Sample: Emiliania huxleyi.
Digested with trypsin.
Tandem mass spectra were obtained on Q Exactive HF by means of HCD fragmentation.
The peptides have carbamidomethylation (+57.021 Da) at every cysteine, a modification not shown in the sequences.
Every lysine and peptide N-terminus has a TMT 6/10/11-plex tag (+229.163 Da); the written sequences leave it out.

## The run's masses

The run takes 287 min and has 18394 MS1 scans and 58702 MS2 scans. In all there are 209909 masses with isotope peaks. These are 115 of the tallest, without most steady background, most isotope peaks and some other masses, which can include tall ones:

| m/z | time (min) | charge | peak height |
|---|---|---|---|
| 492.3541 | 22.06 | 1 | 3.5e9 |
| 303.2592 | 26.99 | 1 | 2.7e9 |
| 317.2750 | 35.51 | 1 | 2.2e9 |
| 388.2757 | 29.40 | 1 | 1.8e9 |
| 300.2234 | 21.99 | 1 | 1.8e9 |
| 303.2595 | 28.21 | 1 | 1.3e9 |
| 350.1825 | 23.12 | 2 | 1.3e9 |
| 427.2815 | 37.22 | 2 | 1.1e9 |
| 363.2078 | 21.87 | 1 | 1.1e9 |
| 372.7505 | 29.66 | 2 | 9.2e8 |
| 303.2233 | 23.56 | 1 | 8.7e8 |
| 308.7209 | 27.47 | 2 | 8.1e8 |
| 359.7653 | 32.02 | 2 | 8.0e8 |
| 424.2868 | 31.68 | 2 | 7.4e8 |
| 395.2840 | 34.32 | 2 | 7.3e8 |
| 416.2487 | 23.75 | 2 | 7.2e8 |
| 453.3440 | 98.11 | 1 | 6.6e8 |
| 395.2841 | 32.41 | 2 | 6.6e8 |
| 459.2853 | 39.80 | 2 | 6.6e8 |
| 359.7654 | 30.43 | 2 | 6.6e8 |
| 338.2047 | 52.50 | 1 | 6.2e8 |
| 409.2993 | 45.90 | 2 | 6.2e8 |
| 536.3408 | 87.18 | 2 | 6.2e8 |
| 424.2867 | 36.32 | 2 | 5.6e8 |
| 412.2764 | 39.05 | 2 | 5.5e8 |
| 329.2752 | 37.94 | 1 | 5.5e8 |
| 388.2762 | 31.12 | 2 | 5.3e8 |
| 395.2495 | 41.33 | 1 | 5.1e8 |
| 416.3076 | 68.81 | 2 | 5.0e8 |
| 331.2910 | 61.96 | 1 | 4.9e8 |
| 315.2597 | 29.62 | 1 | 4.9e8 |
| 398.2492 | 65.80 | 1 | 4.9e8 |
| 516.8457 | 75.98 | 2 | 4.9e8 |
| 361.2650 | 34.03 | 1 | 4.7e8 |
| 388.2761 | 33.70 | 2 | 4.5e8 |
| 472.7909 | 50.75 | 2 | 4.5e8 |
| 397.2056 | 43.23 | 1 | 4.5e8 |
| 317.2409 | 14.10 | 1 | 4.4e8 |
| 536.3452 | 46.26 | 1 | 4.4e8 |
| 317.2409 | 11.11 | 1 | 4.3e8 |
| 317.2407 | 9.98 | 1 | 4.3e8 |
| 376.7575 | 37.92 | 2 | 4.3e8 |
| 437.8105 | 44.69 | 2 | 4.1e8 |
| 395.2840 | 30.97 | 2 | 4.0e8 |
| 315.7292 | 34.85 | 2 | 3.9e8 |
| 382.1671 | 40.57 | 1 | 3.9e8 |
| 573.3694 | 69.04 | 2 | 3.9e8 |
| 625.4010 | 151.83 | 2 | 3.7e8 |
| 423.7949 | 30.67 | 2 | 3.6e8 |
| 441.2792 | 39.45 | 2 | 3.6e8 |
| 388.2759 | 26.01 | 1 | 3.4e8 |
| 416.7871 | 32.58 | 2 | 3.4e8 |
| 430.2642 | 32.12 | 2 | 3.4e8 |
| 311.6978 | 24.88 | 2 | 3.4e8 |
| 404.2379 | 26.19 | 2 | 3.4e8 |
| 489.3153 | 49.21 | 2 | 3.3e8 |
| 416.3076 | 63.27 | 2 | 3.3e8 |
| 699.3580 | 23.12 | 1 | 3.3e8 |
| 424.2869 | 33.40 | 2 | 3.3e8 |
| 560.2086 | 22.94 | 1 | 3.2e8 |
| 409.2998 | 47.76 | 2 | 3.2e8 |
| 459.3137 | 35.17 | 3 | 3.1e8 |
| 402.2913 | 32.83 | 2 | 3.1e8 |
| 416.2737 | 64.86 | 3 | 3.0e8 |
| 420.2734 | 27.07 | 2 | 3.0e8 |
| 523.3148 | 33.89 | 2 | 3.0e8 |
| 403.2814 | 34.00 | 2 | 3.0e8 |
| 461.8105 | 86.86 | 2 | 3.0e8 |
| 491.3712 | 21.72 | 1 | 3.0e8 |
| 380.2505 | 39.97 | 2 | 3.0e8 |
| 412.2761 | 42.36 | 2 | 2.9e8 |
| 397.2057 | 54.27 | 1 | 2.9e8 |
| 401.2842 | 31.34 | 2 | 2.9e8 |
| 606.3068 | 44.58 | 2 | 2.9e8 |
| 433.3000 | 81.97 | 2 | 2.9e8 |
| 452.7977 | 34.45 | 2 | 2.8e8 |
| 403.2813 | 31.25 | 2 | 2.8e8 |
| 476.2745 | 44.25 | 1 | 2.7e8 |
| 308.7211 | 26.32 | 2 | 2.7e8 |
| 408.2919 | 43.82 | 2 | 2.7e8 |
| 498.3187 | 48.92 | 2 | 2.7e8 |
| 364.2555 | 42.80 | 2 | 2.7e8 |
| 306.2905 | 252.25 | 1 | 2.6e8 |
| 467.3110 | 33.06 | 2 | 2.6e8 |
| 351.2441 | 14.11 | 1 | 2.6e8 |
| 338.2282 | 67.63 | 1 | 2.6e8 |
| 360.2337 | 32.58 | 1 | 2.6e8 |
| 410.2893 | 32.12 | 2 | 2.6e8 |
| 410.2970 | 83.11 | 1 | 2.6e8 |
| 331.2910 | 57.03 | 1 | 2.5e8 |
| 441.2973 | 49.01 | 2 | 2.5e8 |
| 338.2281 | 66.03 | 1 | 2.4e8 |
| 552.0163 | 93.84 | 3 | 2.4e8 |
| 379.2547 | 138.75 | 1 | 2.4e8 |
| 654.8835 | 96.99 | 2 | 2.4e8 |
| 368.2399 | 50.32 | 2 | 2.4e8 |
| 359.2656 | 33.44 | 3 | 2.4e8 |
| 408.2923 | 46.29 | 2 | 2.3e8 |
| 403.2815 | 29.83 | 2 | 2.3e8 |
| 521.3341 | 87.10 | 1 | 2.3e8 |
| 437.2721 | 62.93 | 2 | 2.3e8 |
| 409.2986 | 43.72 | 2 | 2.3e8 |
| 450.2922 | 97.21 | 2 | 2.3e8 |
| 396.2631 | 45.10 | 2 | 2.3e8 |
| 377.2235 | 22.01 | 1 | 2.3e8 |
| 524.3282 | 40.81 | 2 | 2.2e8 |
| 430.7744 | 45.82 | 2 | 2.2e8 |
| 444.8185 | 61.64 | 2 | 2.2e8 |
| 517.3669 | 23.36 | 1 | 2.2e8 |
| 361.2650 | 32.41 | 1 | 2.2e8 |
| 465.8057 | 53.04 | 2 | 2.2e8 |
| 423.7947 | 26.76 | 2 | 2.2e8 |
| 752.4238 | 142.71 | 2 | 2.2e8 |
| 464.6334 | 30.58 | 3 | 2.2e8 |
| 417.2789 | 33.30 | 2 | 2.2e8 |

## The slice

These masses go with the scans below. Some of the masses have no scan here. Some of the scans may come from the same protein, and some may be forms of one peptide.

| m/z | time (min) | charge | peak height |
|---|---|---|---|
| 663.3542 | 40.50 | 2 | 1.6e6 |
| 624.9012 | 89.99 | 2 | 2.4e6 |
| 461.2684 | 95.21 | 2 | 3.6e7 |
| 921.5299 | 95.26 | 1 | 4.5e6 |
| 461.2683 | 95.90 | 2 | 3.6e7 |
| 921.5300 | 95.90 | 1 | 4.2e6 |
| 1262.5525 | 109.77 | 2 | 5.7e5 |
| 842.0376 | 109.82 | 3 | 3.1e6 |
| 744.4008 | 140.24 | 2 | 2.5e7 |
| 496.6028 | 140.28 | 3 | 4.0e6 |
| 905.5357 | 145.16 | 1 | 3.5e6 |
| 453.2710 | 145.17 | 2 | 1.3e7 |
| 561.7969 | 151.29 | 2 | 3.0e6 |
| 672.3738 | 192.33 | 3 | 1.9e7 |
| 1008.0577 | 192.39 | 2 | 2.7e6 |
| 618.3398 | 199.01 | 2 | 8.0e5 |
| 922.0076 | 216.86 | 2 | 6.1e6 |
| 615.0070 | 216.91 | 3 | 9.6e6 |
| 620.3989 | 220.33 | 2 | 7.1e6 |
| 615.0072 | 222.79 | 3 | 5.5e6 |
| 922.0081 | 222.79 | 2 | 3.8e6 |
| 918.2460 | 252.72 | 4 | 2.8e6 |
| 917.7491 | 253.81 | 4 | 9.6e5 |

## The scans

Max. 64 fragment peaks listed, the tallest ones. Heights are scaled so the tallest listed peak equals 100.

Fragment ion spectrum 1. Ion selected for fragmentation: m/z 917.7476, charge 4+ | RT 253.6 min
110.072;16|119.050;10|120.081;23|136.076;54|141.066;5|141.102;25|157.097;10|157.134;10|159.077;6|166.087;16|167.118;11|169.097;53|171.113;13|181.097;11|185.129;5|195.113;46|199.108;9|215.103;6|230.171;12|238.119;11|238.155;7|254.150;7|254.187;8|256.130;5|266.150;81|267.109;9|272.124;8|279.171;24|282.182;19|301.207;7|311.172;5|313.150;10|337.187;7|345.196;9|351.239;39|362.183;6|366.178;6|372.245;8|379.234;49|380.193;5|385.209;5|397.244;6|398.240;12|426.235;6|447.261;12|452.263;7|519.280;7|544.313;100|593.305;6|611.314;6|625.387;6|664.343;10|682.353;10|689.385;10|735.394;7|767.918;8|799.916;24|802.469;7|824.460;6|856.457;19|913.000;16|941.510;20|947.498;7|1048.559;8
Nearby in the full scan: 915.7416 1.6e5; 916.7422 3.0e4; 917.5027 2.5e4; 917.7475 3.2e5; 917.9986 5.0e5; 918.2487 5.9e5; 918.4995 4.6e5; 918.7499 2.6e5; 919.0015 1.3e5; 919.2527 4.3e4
Ranked matches:
#1 AAM[Oxidation]LGITGCLVHEILGVDALYPTGGLGGAAPPAIF: 60%
#2 AAM[Oxidation]LGITGCLVHELLGVDALYPTGGLGGAAPPAIF: 30%
These differ only by I and L, which have the same mass.
Peak annotations (top candidate):
544.313 → y5
266.150 → APP internal
136.076 → immonium Y
379.234 → PPAI internal
799.916 → b13²⁺
279.171 → y2
120.081 → immonium F
941.510 → b16²⁺
856.457 → b14²⁺
282.182 → PAI internal
166.087 → y1
110.072 → immonium H
913.000 → b15²⁺
447.261 → y4
230.171 → tag ion
238.119 → PTG-H2O internal
689.385 → b5
313.150 → PTGG internal
272.124 → GVD internal
1048.559 → b18²⁺
372.245 → b2
735.394 → b12²⁺
519.280 → b3
802.469 → b6
301.207 → b1
337.187 → AAPP internal
426.235 → PTGGL internal
366.178 → VHE internal
362.183 → HEI-H2O internal
625.387 → b5-CH4SO
256.130 → PTG internal
380.193 → HEI internal
385.209 → LGVD internal

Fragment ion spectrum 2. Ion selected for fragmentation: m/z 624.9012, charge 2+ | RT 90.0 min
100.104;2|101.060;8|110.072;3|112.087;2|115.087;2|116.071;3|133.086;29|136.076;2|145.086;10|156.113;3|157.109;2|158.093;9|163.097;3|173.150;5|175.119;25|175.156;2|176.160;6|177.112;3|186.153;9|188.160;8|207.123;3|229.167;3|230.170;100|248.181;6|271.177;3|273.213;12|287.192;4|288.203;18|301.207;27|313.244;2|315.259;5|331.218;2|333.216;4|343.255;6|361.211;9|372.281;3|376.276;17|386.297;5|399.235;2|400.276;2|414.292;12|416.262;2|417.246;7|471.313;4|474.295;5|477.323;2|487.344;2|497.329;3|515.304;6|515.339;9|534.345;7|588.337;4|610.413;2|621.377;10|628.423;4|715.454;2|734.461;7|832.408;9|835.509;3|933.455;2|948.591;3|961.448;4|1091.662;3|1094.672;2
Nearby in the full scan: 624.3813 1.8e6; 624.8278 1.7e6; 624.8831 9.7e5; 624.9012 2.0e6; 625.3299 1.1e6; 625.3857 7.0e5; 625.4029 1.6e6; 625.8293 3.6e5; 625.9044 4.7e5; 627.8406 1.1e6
Ranked matches:
#1 ALTLSGTK: 99%
Peak annotations:
230.170 → tag ion
301.207 → b1
376.276 → y1
273.213 → a1
414.292 → b2
621.377 → y4
515.339 → b3
534.345 → y3
734.461 → y5
386.297 → a2
628.423 → b4
497.329 → b3-H2O
835.509 → y6
948.591 → y7
477.323 → y2
487.344 → a3
715.454 → b5
610.413 → b4-H2O

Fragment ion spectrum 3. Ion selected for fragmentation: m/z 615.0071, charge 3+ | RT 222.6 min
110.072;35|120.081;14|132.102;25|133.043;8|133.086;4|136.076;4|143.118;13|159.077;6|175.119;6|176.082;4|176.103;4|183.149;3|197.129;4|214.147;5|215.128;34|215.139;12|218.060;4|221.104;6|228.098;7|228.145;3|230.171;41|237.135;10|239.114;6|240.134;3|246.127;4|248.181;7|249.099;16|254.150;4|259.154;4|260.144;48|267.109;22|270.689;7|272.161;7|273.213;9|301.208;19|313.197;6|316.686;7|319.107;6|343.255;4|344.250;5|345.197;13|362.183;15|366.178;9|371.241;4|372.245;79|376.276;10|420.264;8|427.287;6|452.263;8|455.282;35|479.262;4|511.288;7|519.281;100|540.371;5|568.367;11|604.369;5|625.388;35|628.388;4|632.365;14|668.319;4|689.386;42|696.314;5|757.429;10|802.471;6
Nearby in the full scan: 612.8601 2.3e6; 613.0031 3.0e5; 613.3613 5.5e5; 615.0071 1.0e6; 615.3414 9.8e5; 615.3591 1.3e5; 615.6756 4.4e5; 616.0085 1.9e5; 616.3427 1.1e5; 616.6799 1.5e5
Ranked matches:
#1 AAM[Oxidation]LGITGCLVHEIL: 50%
#2 AAM[Oxidation]LGITGCLVHELL: 50%
These differ only by I and L, which have the same mass.
Peak annotations (top candidate):
519.281 → b3
372.245 → b2
689.386 → b5
230.171 → tag ion
455.282 → b3-CH4SO
625.388 → b5-CH4SO
110.072 → immonium H
132.102 → y1
301.208 → b1
632.365 → b4
568.367 → b4-CH4SO
273.213 → a1
366.178 → VHE internal
133.043 → immonium C(cam)
272.161 → GIT internal
511.288 → y4
802.471 → b6
319.107 → TGC internal
344.250 → a2
604.369 → a4
479.262 → LVHE internal
254.150 → GIT-H2O internal

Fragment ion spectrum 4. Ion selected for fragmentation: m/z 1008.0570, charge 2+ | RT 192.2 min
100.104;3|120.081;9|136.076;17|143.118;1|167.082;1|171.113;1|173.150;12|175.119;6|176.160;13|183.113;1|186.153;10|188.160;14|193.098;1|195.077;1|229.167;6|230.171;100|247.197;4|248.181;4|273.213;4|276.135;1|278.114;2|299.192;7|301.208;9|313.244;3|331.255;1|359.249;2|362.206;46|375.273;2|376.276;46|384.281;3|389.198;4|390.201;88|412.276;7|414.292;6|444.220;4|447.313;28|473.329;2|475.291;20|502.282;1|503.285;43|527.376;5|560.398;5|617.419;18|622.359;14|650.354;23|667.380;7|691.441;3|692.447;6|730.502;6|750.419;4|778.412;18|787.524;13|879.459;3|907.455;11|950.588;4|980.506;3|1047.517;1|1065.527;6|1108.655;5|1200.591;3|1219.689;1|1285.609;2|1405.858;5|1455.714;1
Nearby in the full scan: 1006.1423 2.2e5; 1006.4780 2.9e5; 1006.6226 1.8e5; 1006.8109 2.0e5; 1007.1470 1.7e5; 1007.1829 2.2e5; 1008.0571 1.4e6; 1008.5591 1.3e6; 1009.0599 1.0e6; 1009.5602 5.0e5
Ranked matches:
#1 CLFQETGYGLGLAK: 99%
Peak annotations:
230.171 → tag ion
390.201 → b1
376.276 → y1
362.206 → a1
503.285 → b2
447.313 → y2
650.354 → b3
475.291 → a2
617.419 → y4
778.412 → b4
136.076 → immonium Y
622.359 → a3
787.524 → y6
907.455 → b5
120.081 → immonium F
730.502 → y5
1065.527 → b7
1108.655 → y9
560.398 → y3
750.419 → a4
950.588 → y7
879.459 → a5
1285.609 → b9
359.249 → y1-NH3
278.114 → GYG internal
1047.517 → b7-H2O
1219.689 → y10-H2O
1455.714 → b11
143.118 → GL-CO internal
276.135 → FQ internal
171.113 → GL internal

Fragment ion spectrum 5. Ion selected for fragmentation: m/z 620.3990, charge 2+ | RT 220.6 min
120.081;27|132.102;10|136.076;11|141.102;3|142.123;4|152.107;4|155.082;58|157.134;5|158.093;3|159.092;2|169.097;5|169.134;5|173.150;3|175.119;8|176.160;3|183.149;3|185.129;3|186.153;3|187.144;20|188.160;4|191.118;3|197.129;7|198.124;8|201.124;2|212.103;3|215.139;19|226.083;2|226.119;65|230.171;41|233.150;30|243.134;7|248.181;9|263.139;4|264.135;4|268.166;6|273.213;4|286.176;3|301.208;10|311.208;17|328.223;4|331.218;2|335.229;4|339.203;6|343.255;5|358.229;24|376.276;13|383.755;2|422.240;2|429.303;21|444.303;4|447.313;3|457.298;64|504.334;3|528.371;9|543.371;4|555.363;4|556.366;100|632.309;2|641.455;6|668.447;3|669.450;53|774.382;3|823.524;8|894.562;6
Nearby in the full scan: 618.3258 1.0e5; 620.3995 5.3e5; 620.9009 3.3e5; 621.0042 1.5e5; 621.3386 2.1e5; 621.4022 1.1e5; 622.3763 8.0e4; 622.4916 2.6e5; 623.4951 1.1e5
Ranked matches:
#1 AGVVLPGALTL: 99%
Peak annotations:
556.366 → b4
226.119 → PGA internal
457.298 → b3
155.082 → PG internal
669.450 → b5
230.171 → tag ion
233.150 → y2
358.229 → b2
429.303 → a3
215.139 → y2-H2O
132.102 → y1
301.208 → b1
528.371 → a4
823.524 → b7
339.203 → LPGA internal
894.562 → b8
641.455 → a5
268.166 → LPG internal
157.134 → AL-CO internal
328.223 → y3-H2O
273.213 → a1
185.129 → AL internal
286.176 → ALT internal

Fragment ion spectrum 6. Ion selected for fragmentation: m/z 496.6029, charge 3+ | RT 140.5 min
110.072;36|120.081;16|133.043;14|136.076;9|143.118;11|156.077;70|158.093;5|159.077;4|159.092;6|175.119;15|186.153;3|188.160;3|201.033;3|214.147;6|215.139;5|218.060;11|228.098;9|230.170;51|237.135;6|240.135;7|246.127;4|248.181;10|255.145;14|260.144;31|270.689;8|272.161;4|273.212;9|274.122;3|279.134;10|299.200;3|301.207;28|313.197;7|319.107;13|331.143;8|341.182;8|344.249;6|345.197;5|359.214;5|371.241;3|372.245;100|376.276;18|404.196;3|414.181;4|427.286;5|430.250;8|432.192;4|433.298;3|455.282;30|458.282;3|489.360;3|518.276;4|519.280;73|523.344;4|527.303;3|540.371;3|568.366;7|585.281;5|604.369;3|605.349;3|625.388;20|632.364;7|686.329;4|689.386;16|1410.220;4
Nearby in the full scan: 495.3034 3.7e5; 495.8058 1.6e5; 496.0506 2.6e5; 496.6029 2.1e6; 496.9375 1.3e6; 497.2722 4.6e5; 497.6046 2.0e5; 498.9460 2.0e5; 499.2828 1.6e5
Ranked matches:
#1 AAM[Oxidation]LGITGCLVH: 99%
Peak annotations:
372.245 → b2
519.280 → b3
156.077 → y1
230.170 → tag ion
110.072 → immonium H
455.282 → b3-CH4SO
301.207 → b1
625.388 → b5-CH4SO
689.386 → b5
255.145 → y2
133.043 → immonium C(cam)
319.107 → TGC internal
218.060 → GC internal
273.212 → a1
331.143 → GCL internal
568.366 → b4-CH4SO
632.364 → b4
344.249 → a2
237.135 → y2-H2O
215.139 → IT internal
585.281 → y5
272.161 → GIT internal
246.127 → CL-CO internal
159.077 → TG internal
432.192 → ITGC internal
686.329 → y6
274.122 → CL internal
604.369 → a4

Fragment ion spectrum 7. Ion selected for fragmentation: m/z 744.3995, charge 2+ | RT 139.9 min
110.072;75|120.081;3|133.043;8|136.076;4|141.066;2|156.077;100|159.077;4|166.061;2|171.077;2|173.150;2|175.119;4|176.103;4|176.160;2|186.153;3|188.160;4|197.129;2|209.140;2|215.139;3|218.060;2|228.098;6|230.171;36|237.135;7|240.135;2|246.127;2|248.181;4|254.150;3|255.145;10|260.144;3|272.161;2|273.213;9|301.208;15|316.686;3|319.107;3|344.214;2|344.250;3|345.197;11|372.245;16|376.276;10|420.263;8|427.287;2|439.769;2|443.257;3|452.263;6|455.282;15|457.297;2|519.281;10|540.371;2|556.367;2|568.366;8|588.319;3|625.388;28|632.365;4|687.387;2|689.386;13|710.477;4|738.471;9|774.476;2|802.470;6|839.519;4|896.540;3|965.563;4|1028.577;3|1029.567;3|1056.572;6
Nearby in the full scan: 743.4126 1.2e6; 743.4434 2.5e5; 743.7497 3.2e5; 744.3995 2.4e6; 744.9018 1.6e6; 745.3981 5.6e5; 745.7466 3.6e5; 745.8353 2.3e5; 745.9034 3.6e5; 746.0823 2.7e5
The same neutral mass as scan 6, in a different charge state. Recurring here: that scan's b1, b2, b3, b4, b5, y1 and y2.
Ranked matches:
#1 AAM[Oxidation]LGITGCLVH: 99%
Peak annotations:
156.077 → y1
110.072 → immonium H
230.171 → tag ion
625.388 → b5-CH4SO
372.245 → b2
455.282 → b3-CH4SO
301.208 → b1
689.386 → b5
255.145 → y2
519.281 → b3
738.471 → b6-CH4SO
273.213 → a1
568.366 → b4-CH4SO
133.043 → immonium C(cam)
237.135 → y2-H2O
802.470 → b6
1056.572 → b9-CH4SO
632.365 → b4
159.077 → TG internal
839.519 → b7-CH4SO
896.540 → b8-CH4SO
319.107 → TGC internal
215.139 → IT internal
344.250 → a2
254.150 → GIT-H2O internal
272.161 → GIT internal
218.060 → GC internal
774.476 → a6
141.066 → TG-H2O internal
197.129 → IT-H2O internal

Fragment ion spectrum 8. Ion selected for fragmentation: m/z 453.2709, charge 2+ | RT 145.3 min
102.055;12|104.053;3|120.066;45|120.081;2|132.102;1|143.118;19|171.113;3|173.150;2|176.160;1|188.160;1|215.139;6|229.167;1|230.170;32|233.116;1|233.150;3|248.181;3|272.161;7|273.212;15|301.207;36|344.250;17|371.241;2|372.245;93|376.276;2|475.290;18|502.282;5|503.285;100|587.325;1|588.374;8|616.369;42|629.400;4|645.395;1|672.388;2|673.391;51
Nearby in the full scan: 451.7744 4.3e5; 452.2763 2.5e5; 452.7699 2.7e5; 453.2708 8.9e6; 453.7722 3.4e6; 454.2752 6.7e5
Ranked matches:
#1 AAMLGIT: 99%
Peak annotations:
503.285 → b3
372.245 → b2
673.391 → b5
120.066 → y1
616.369 → b4
301.207 → b1
230.170 → tag ion
143.118 → LG-CO internal
475.290 → a3
344.250 → a2
273.212 → a1
102.055 → y1-H2O
588.374 → a4
272.161 → y3-H2O
215.139 → y2-H2O
233.150 → y2
171.113 → LG internal
104.053 → immonium M
587.325 → y6-H2O
645.395 → a5

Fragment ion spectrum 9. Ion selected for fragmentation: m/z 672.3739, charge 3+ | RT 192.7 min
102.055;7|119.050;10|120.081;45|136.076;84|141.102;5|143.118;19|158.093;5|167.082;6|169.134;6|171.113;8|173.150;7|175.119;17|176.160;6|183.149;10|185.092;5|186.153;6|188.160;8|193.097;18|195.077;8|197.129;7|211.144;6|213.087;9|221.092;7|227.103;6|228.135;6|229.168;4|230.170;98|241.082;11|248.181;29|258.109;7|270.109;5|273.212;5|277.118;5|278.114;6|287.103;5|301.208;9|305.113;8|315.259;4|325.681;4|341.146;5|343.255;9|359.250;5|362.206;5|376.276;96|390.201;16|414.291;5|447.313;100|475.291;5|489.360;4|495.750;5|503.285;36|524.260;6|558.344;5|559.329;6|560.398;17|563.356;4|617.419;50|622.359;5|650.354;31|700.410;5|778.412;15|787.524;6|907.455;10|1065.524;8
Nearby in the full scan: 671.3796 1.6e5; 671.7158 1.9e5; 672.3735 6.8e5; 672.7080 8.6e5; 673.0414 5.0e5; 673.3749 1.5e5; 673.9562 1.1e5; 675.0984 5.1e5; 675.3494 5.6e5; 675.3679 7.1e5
The same neutral mass as scan 4, at another charge and at about the same time. Recurring here: that scan's b4, b5, b7, y1, y2, y3, y4 and y6.
Ranked matches:
#1 CLFQETGYGLGLAK: 99%
Peak annotations:
447.313 → y2
230.170 → tag ion
376.276 → y1
136.076 → immonium Y
617.419 → y4
120.081 → immonium F
503.285 → b2
650.354 → b3
143.118 → GL-CO internal
193.097 → GY-CO internal
560.398 → y3
390.201 → b1
778.412 → b4
907.455 → b5
1065.524 → b7
171.113 → GL internal
102.055 → immonium E
258.109 → QE internal
221.092 → GY internal
278.114 → GYG internal
787.524 → y6
228.135 → GLG internal
359.250 → y1-NH3
362.206 → a1
622.359 → a3
475.291 → a2

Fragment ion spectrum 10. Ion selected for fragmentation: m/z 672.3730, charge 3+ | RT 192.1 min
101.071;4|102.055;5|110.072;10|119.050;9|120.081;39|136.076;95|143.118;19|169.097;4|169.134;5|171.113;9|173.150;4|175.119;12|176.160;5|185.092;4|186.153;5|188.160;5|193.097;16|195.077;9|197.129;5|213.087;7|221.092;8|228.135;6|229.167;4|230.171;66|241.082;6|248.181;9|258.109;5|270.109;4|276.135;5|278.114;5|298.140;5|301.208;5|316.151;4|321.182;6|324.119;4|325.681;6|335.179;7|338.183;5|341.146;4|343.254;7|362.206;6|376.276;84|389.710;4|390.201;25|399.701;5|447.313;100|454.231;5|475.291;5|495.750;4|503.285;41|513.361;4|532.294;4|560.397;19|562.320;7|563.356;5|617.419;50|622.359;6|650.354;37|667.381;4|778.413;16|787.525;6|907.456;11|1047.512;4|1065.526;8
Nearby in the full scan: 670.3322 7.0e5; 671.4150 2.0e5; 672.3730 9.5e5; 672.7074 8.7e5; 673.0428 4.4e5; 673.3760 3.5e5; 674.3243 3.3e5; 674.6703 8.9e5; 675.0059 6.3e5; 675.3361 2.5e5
The same neutral mass as scan 4, in a different charge state and at about the same time. Shared peaks include scan 4's b4, b5, b7, y1, y2, y3, y4 and y6.
Ranked matches:
#1 CLFQETGYGLGLAK: 99%
Peak annotations:
447.313 → y2
136.076 → immonium Y
376.276 → y1
230.171 → tag ion
617.419 → y4
503.285 → b2
120.081 → immonium F
650.354 → b3
390.201 → b1
560.397 → y3
143.118 → GL-CO internal
193.097 → GY-CO internal
778.413 → b4
907.456 → b5
171.113 → GL internal
1065.526 → b7
221.092 → GY internal
228.135 → GLG internal
362.206 → a1
787.525 → y6
622.359 → a3
475.291 → a2
278.114 → GYG internal
102.055 → immonium E
276.135 → FQ internal
258.109 → QE internal
1047.512 → b7-H2O
101.071 → immonium Q

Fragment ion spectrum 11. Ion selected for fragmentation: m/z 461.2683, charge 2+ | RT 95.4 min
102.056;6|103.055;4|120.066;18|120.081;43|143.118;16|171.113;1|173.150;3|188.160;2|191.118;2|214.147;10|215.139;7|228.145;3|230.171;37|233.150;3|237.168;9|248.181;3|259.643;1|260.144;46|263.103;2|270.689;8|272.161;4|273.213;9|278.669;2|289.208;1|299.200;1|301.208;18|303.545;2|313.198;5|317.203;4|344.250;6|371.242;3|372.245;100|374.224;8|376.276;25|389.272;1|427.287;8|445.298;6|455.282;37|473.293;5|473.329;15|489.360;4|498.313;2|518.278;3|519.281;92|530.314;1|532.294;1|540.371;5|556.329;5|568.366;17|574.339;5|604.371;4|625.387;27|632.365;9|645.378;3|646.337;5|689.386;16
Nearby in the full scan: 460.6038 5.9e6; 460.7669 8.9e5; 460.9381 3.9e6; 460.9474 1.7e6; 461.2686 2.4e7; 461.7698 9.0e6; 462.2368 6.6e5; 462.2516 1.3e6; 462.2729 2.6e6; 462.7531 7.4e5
Compared with scan 8, the neutral mass is about 15.99 Da heavier. The peaks in common include that scan's b1, b2, y1 and y2. Moved by the same mass: scan 8's b3 to 519.281, b4 to 632.365, b5 to 689.386.
Ranked matches:
#1 AAM[Oxidation]LGIT: 99%
Peak annotations:
372.245 → b2
519.281 → b3
230.171 → tag ion
455.282 → b3-CH4SO
625.387 → b5-CH4SO
301.208 → b1
120.066 → y1
568.366 → b4-CH4SO
689.386 → b5
143.118 → LG-CO internal
632.365 → b4
273.213 → a1
215.139 → y2-H2O
344.250 → a2
102.056 → y1-H2O
604.371 → a4
272.161 → y3-H2O
233.150 → y2
171.113 → LG internal

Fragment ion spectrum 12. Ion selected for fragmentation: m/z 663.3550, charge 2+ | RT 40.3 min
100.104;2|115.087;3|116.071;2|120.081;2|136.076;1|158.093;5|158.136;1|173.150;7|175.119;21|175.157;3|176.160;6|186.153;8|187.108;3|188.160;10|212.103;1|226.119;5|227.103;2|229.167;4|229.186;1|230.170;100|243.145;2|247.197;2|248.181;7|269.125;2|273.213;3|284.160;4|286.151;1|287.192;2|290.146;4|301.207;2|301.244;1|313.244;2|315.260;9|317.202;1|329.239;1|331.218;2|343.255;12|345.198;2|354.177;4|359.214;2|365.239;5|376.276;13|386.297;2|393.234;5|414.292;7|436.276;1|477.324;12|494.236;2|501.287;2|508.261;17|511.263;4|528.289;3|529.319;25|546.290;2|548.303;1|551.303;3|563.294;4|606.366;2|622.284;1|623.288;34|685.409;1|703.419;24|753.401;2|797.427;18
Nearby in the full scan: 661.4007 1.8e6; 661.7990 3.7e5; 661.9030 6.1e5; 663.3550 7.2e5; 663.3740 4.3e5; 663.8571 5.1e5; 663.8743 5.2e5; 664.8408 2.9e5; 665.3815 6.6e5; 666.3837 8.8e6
Ranked matches:
#1 YDDPETK: 85%
Peak annotations:
230.170 → tag ion
623.288 → b3
703.419 → y4
508.261 → b2
376.276 → y1
477.324 → y2
365.239 → a1
393.234 → b1
606.366 → y3
685.409 → y4-H2O
136.076 → immonium Y

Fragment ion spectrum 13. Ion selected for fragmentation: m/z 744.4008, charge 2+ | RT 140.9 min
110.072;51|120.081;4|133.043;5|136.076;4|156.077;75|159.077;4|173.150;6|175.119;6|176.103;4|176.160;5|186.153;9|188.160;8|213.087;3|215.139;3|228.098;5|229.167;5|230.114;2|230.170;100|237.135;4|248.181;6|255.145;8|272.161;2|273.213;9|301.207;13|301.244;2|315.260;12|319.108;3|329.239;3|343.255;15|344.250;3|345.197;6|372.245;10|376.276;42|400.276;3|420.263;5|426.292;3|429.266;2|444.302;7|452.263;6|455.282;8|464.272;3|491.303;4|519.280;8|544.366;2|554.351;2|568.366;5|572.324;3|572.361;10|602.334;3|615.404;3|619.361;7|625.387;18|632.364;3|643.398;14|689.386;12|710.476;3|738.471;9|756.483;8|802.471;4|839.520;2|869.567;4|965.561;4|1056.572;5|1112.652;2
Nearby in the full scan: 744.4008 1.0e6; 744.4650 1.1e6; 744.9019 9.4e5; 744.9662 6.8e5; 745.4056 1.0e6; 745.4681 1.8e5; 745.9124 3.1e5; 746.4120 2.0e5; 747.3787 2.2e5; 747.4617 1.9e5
The same neutral mass as scan 6, in a different charge state and at about the same time. Shared peaks include that scan's b1, b2, b3, b4, b5, y1 and y2.
Ranked matches:
#1 AAM[Oxidation]LGITGCLVH: 99%
Peak annotations:
230.170 → tag ion
156.077 → y1
110.072 → immonium H
625.387 → b5-CH4SO
301.207 → b1
689.386 → b5
372.245 → b2
273.213 → a1
738.471 → b6-CH4SO
255.145 → y2
455.282 → b3-CH4SO
519.280 → b3
133.043 → immonium C(cam)
1056.572 → b9-CH4SO
568.366 → b4-CH4SO
237.135 → y2-H2O
802.471 → b6
632.364 → b4
319.108 → TGC internal
344.250 → a2
839.520 → b7-CH4SO
272.161 → GIT internal

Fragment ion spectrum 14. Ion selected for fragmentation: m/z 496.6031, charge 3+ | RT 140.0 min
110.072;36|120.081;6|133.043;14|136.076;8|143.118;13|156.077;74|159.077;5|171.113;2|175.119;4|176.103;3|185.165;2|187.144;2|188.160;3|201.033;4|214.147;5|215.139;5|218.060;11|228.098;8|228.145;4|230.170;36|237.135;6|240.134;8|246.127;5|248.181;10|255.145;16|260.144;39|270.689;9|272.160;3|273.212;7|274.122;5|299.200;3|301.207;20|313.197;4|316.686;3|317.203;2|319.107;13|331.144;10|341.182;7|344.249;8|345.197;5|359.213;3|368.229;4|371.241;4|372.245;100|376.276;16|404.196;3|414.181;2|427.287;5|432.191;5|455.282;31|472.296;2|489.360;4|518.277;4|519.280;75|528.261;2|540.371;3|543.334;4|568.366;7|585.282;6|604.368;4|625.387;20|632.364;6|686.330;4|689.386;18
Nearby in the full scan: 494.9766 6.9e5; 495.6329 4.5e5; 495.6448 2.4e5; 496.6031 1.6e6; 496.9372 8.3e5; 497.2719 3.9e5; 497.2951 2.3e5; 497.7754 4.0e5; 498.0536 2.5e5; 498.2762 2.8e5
The same neutral mass as scan 13, at another charge. Shared peaks include that scan's b1, b2, b3, b4, b5, y1 and y2.
Ranked matches:
#1 AAM[Oxidation]LGITGCLVH: 99%
Peak annotations:
372.245 → b2
519.280 → b3
156.077 → y1
110.072 → immonium H
230.170 → tag ion
455.282 → b3-CH4SO
625.387 → b5-CH4SO
301.207 → b1
689.386 → b5
255.145 → y2
133.043 → immonium C(cam)
143.118 → LG-CO internal
319.107 → TGC internal
218.060 → GC internal
331.144 → GCL internal
344.249 → a2
568.366 → b4-CH4SO
273.212 → a1
237.135 → y2-H2O
632.364 → b4
585.282 → y5
215.139 → IT internal
432.191 → ITGC internal
159.077 → TG internal
274.122 → CL internal
246.127 → CL-CO internal
686.330 → y6
368.229 → y3
604.368 → a4
272.160 → GIT internal
187.144 → IT-CO internal
528.261 → y4
171.113 → LG internal

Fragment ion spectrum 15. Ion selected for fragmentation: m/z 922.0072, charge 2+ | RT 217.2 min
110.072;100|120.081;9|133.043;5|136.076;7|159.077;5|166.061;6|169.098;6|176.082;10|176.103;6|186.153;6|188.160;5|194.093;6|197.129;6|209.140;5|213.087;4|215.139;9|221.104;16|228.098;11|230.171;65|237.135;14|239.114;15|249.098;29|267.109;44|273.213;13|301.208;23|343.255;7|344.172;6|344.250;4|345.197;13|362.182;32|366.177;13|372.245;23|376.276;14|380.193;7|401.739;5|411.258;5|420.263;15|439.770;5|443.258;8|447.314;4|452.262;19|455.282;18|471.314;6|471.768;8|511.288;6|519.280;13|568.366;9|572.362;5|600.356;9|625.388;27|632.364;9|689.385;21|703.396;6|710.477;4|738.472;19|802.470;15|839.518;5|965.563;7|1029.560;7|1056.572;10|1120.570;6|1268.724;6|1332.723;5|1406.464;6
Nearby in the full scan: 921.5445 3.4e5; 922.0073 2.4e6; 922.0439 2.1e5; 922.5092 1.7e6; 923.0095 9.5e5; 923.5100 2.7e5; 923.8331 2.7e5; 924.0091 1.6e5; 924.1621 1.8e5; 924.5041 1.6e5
Ranked matches:
#1 AAM[Oxidation]LGITGCLVHEIL: 50%
#2 AAM[Oxidation]LGITGCLVHELL: 50%
These differ only by I and L, which have the same mass.
Peak annotations (top candidate):
110.072 → immonium H
230.171 → tag ion
362.182 → HEI-H2O internal
625.388 → b5-CH4SO
301.208 → b1
372.245 → b2
689.385 → b5
738.472 → b6-CH4SO
455.282 → b3-CH4SO
802.470 → b6
273.213 → a1
519.280 → b3
366.177 → VHE internal
1056.572 → b9-CH4SO
568.366 → b4-CH4SO
632.364 → b4
380.193 → HEI internal
1120.570 → b9
511.288 → y4
1268.724 → b11-CH4SO
1332.723 → b11
133.043 → immonium C(cam)
839.518 → b7-CH4SO
344.250 → a2

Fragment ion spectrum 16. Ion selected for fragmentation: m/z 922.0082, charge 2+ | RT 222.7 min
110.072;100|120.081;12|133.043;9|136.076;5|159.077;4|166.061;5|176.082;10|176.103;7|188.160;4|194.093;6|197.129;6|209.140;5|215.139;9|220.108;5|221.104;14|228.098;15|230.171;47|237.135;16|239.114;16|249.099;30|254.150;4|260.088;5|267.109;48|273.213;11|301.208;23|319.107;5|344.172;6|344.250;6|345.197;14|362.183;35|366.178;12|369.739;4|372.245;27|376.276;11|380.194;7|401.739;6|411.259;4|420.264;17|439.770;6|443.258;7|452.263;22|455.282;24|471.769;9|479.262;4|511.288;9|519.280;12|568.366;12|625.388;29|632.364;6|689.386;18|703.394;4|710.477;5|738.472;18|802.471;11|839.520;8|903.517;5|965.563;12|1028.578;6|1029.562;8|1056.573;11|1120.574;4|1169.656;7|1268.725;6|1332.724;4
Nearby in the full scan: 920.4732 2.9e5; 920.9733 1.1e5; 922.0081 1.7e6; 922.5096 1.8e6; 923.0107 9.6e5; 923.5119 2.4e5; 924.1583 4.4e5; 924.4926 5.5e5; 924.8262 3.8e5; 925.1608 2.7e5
Ranked matches:
#1 AAM[Oxidation]LGITGCLVHEIL: 50%
#2 AAM[Oxidation]LGITGCLVHELL: 50%
These differ only by I and L, which have the same mass.
Peak annotations (top candidate):
110.072 → immonium H
230.171 → tag ion
362.183 → HEI-H2O internal
625.388 → b5-CH4SO
372.245 → b2
455.282 → b3-CH4SO
301.208 → b1
738.472 → b6-CH4SO
689.386 → b5
366.178 → VHE internal
519.280 → b3
568.366 → b4-CH4SO
1056.573 → b9-CH4SO
802.471 → b6
273.213 → a1
133.043 → immonium C(cam)
511.288 → y4
839.520 → b7-CH4SO
380.194 → HEI internal
1169.656 → b10-CH4SO
1268.725 → b11-CH4SO
632.364 → b4
344.250 → a2
903.517 → b7
319.107 → TGC internal
1120.574 → b9
1332.724 → b11
479.262 → LVHE internal

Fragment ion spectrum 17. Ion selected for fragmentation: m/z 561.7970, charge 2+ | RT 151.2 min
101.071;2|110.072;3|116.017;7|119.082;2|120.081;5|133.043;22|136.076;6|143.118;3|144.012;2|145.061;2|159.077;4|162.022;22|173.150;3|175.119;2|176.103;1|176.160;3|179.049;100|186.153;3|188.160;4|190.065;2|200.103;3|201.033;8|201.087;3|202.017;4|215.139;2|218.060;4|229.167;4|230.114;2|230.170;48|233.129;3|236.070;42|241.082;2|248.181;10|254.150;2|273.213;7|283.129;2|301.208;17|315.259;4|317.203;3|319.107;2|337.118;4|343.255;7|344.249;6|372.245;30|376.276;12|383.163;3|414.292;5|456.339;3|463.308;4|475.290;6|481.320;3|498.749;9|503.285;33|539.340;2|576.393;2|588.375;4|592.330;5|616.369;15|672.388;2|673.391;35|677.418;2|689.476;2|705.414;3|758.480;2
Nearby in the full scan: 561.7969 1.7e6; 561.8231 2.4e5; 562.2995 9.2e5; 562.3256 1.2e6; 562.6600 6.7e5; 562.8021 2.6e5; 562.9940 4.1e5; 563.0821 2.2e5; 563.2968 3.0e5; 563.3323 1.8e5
Compared with scan 8, this peptide measures about 217.05 Da heavier. Recurring here: that scan's b1, b2, b3, b4 and b5. Moved by the same mass: that scan's y1 to 337.118 (y3 here).
Ranked matches:
#1 AAMLGITGC: 99%
Peak annotations:
179.049 → y1
230.170 → tag ion
236.070 → y2
673.391 → b5
503.285 → b3
372.245 → b2
133.043 → immonium C(cam)
301.208 → b1
616.369 → b4
273.213 → a1
475.290 → a3
344.249 → a2
337.118 → y3
218.060 → y2-H2O
588.375 → a4
159.077 → TG internal
215.139 → IT internal
319.107 → y3-H2O

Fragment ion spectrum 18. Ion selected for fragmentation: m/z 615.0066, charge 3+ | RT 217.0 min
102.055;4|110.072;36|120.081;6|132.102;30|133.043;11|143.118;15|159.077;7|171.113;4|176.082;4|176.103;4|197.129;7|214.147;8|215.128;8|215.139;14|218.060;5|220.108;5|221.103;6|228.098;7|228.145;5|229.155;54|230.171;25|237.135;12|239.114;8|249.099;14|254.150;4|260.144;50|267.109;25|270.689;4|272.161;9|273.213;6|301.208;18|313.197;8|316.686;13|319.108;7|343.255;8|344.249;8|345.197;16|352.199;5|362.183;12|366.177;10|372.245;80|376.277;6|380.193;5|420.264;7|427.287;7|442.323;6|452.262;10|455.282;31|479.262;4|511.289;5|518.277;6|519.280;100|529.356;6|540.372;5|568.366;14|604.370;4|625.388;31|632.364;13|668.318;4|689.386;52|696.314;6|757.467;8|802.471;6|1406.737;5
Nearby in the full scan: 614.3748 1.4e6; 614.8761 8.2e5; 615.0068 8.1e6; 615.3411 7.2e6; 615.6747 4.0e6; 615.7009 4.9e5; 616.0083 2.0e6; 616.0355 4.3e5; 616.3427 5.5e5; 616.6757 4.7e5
Ranked matches:
#1 AAM[Oxidation]LGITGCLVHEIL: 50%
#2 AAM[Oxidation]LGITGCLVHELL: 50%
These differ only by I and L, which have the same mass.
Peak annotations (top candidate):
519.280 → b3
372.245 → b2
689.386 → b5
110.072 → immonium H
625.388 → b5-CH4SO
455.282 → b3-CH4SO
132.102 → y1
230.171 → tag ion
301.208 → b1
568.366 → b4-CH4SO
632.364 → b4
362.183 → HEI-H2O internal
133.043 → immonium C(cam)
366.177 → VHE internal
272.161 → GIT internal
344.249 → a2
319.108 → TGC internal
273.213 → a1
802.471 → b6
511.289 → y4
380.193 → HEI internal
254.150 → GIT-H2O internal
604.370 → a4
102.055 → immonium E
479.262 → LVHE internal

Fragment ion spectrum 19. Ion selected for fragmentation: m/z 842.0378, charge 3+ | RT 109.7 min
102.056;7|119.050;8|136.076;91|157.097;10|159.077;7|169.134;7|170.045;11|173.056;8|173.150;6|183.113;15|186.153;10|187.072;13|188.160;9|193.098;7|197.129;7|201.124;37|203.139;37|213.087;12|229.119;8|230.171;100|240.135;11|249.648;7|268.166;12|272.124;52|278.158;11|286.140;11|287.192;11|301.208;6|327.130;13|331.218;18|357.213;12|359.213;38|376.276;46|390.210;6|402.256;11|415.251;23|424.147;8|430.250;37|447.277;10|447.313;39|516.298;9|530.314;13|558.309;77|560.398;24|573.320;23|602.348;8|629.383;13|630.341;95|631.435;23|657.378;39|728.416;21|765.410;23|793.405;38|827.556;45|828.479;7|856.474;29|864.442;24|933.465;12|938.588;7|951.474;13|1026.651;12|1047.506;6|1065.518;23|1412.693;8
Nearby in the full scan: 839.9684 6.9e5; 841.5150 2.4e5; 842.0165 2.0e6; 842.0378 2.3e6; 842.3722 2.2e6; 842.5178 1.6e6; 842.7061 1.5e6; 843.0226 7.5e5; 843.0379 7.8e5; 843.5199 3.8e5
Ranked matches:
#1 GQTGGYASNPDNNEDDGEVGDIA: 90%
Peak annotations:
230.171 → tag ion
630.341 → b5
136.076 → immonium Y
272.124 → VGD internal
793.405 → b6
203.139 → y2
864.442 → b7
1065.518 → b9
415.251 → b2
573.320 → b4
765.410 → a6
951.474 → b8
327.130 → NPD internal
933.465 → b8-H2O
286.140 → GEV internal
287.192 → b1
516.298 → b3
602.348 → a5
102.056 → immonium E
1047.506 → b9-H2O

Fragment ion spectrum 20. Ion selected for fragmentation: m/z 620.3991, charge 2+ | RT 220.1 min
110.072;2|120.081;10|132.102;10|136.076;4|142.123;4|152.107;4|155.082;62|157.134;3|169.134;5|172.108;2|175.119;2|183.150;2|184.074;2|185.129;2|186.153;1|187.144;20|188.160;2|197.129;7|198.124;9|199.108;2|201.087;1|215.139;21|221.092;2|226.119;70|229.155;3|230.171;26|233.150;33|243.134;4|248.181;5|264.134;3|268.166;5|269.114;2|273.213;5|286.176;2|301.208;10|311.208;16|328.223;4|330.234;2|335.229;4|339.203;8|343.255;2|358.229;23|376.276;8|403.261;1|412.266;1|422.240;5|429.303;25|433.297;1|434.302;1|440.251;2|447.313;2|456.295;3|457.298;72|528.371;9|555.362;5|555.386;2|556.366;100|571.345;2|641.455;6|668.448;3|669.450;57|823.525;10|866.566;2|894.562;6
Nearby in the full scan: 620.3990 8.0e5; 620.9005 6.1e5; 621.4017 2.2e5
The same precursor as scan 5. Recurring here: scan 5's b2, b3, b4, b5, b7, b8, y1 and y2.
Ranked matches:
#1 AGVVLPGALTL: 99%
Peak annotations:
556.366 → b4
457.298 → b3
226.119 → PGA internal
155.082 → PG internal
669.450 → b5
233.150 → y2
230.171 → tag ion
429.303 → a3
358.229 → b2
215.139 → y2-H2O
132.102 → y1
301.208 → b1
823.525 → b7
528.371 → a4
339.203 → LPGA internal
641.455 → a5
894.562 → b8
273.213 → a1
268.166 → LPG internal
328.223 → y3-H2O
157.134 → AL-CO internal
866.566 → a8
440.251 → PGALT internal
286.176 → ALT internal
330.234 → a2
571.345 → y6
185.129 → AL internal

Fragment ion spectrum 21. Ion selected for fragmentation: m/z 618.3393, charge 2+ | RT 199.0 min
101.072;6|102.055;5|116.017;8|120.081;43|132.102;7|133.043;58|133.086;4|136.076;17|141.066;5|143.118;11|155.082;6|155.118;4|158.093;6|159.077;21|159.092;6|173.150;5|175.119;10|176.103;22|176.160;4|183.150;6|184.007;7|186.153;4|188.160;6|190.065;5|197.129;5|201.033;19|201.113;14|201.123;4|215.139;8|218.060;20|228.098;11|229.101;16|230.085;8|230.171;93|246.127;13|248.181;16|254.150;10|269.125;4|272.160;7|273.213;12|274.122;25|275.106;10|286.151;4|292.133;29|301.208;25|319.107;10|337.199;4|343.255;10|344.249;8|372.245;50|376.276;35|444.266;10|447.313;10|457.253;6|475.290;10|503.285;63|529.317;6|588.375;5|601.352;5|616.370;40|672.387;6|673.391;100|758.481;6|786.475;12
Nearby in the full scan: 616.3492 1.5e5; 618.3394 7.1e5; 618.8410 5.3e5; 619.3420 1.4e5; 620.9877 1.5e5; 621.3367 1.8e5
Compared with scan 17, the neutral mass is about 113.08 Da heavier. Recurring here: that scan's b1, b2, b3, b4 and b5. Shifted by that mass: scan 17's y1 to 292.133 (y2 here).
Ranked matches:
#1 AAMLGITGCL: 99%
Peak annotations:
673.391 → b5
230.171 → tag ion
503.285 → b3
133.043 → immonium C(cam)
372.245 → b2
616.370 → b4
292.133 → y2
274.122 → y2-H2O
301.208 → b1
786.475 → b6
273.213 → a1
475.290 → a3
319.107 → TGC internal
254.150 → GIT-H2O internal
344.249 → a2
272.160 → GIT internal
132.102 → y1
758.481 → a6
588.375 → a4

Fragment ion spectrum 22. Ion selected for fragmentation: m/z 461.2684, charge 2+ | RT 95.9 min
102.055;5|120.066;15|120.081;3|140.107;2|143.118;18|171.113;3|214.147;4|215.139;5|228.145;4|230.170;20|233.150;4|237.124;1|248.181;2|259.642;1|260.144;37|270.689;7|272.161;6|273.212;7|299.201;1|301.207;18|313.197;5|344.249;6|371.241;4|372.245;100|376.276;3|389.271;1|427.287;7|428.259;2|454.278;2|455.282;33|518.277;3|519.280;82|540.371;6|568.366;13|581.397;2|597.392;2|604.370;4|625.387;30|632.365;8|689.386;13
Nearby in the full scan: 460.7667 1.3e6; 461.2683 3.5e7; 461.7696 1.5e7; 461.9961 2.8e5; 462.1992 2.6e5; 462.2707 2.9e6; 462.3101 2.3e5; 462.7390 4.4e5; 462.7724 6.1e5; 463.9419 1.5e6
The same precursor as scan 11. Shared peaks include scan 11's b1, b2, b3, b4, b5, y1 and y2.
Ranked matches:
#1 AAM[Oxidation]LGIT: 99%
Peak annotations:
372.245 → b2
519.280 → b3
455.282 → b3-CH4SO
625.387 → b5-CH4SO
230.170 → tag ion
143.118 → LG-CO internal
301.207 → b1
120.066 → y1
568.366 → b4-CH4SO
689.386 → b5
632.365 → b4
273.212 → a1
344.249 → a2
272.161 → y3-H2O
215.139 → y2-H2O
102.055 → y1-H2O
233.150 → y2
604.370 → a4
171.113 → LG internal

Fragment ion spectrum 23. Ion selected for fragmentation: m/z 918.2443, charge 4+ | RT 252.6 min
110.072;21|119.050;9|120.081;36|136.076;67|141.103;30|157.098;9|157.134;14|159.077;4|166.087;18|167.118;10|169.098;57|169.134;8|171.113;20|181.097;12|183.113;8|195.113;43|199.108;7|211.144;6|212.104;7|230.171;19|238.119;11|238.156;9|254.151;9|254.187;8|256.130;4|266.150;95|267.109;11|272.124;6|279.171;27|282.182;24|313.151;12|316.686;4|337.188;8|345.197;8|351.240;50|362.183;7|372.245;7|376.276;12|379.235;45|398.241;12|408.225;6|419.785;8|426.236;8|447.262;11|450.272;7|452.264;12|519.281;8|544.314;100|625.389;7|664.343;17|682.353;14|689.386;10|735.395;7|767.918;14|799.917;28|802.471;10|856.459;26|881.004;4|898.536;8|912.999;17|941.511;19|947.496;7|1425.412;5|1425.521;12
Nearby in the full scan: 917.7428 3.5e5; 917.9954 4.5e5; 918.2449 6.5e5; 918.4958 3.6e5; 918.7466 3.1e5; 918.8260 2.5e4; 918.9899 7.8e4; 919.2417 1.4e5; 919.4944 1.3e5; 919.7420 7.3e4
Ranked matches:
#1 AAM[Oxidation]LGITGCLVHEILGVDALYPTGGLGGAAPPAIF with an M+2 precursor: 45%
#2 AAM[Oxidation]LGITGCLVHELLGVDALYPTGGLGGAAPPAIF with an M+2 precursor: 45%
These differ only by I and L, which have the same mass.
Peak annotations (top candidate):
544.314 → y5
266.150 → APP internal
136.076 → immonium Y
379.235 → PPAI internal
120.081 → immonium F
799.917 → b13²⁺
279.171 → y2
856.459 → b14²⁺
282.182 → PAI internal
110.072 → immonium H
941.511 → b16²⁺
230.171 → tag ion
166.087 → y1
912.999 → b15²⁺
313.151 → PTGG internal
447.262 → y4
238.119 → PTG-H2O internal
802.471 → b6
689.386 → b5
426.236 → PTGGL internal
337.188 → AAPP internal
519.281 → b3
735.395 → b12²⁺
625.389 → b5-CH4SO
372.245 → b2
272.124 → GVD internal
256.130 → PTG internal

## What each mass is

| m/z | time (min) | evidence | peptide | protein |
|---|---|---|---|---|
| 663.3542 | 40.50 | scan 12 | YDDPETK | Lhcf32 |
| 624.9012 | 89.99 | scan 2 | ALTLSGTK | Lhcf32 |
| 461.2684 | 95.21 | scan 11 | AAM[Oxidation]LGIT | Lhcf32 |
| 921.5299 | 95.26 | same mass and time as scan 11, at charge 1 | AAM[Oxidation]LGIT | Lhcf32 |
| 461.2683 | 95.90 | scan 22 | AAM[Oxidation]LGIT | Lhcf32 |
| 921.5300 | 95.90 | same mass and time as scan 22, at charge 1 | AAM[Oxidation]LGIT | Lhcf32 |
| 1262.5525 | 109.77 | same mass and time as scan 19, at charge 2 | GQTGGYASNPDNNEDDGEVGDIA | Lhcf32 |
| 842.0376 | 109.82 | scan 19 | GQTGGYASNPDNNEDDGEVGDIA | Lhcf32 |
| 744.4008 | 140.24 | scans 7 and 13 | AAM[Oxidation]LGITGCLVH | Lhcf32 |
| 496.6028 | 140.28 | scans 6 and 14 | AAM[Oxidation]LGITGCLVH | Lhcf32 |
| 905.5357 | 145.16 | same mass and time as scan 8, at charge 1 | AAMLGIT | Lhcf32 |
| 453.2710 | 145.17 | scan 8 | AAMLGIT | Lhcf32 |
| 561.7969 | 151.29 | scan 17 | AAMLGITGC | Lhcf32 |
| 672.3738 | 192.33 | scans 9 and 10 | CLFQETGYGLGLAK | Lhcf32 |
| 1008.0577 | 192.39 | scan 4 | CLFQETGYGLGLAK | Lhcf32 |
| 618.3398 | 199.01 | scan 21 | AAMLGITGCL | Lhcf32 |
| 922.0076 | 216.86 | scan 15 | AAM[Oxidation]LGITGCLVHEIL (I or L uncertain) | Lhcf32 |
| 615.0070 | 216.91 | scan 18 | AAM[Oxidation]LGITGCLVHEIL (I or L uncertain) | Lhcf32 |
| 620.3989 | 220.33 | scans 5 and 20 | AGVVLPGALTL | Lhcf32 |
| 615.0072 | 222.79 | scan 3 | AAM[Oxidation]LGITGCLVHEIL (I or L uncertain) | Lhcf32 |
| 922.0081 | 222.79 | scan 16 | AAM[Oxidation]LGITGCLVHEIL (I or L uncertain) | Lhcf32 |
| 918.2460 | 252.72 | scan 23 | AAM[Oxidation]LGITGCLVHEILGVDALYPTGGLGGAAPPAIF with an M+2 precursor (I or L uncertain) | Lhcf32 |
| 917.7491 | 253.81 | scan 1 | AAM[Oxidation]LGITGCLVHEILGVDALYPTGGLGGAAPPAIF (I or L uncertain) | Lhcf32 |

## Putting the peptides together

- Scans 1, 2, 3, 4, 5, 6, 7, 8, 9, 10, 11, 12, 13, 14, 15, 16, 17, 18, 19, 20, 21, 22 and 23: 11 peptides of Light harvesting protein (Lhcf32, R1CP00). These scans cover residues 84-98, 125-161, 168-174 and 187-221 of its 221 residues.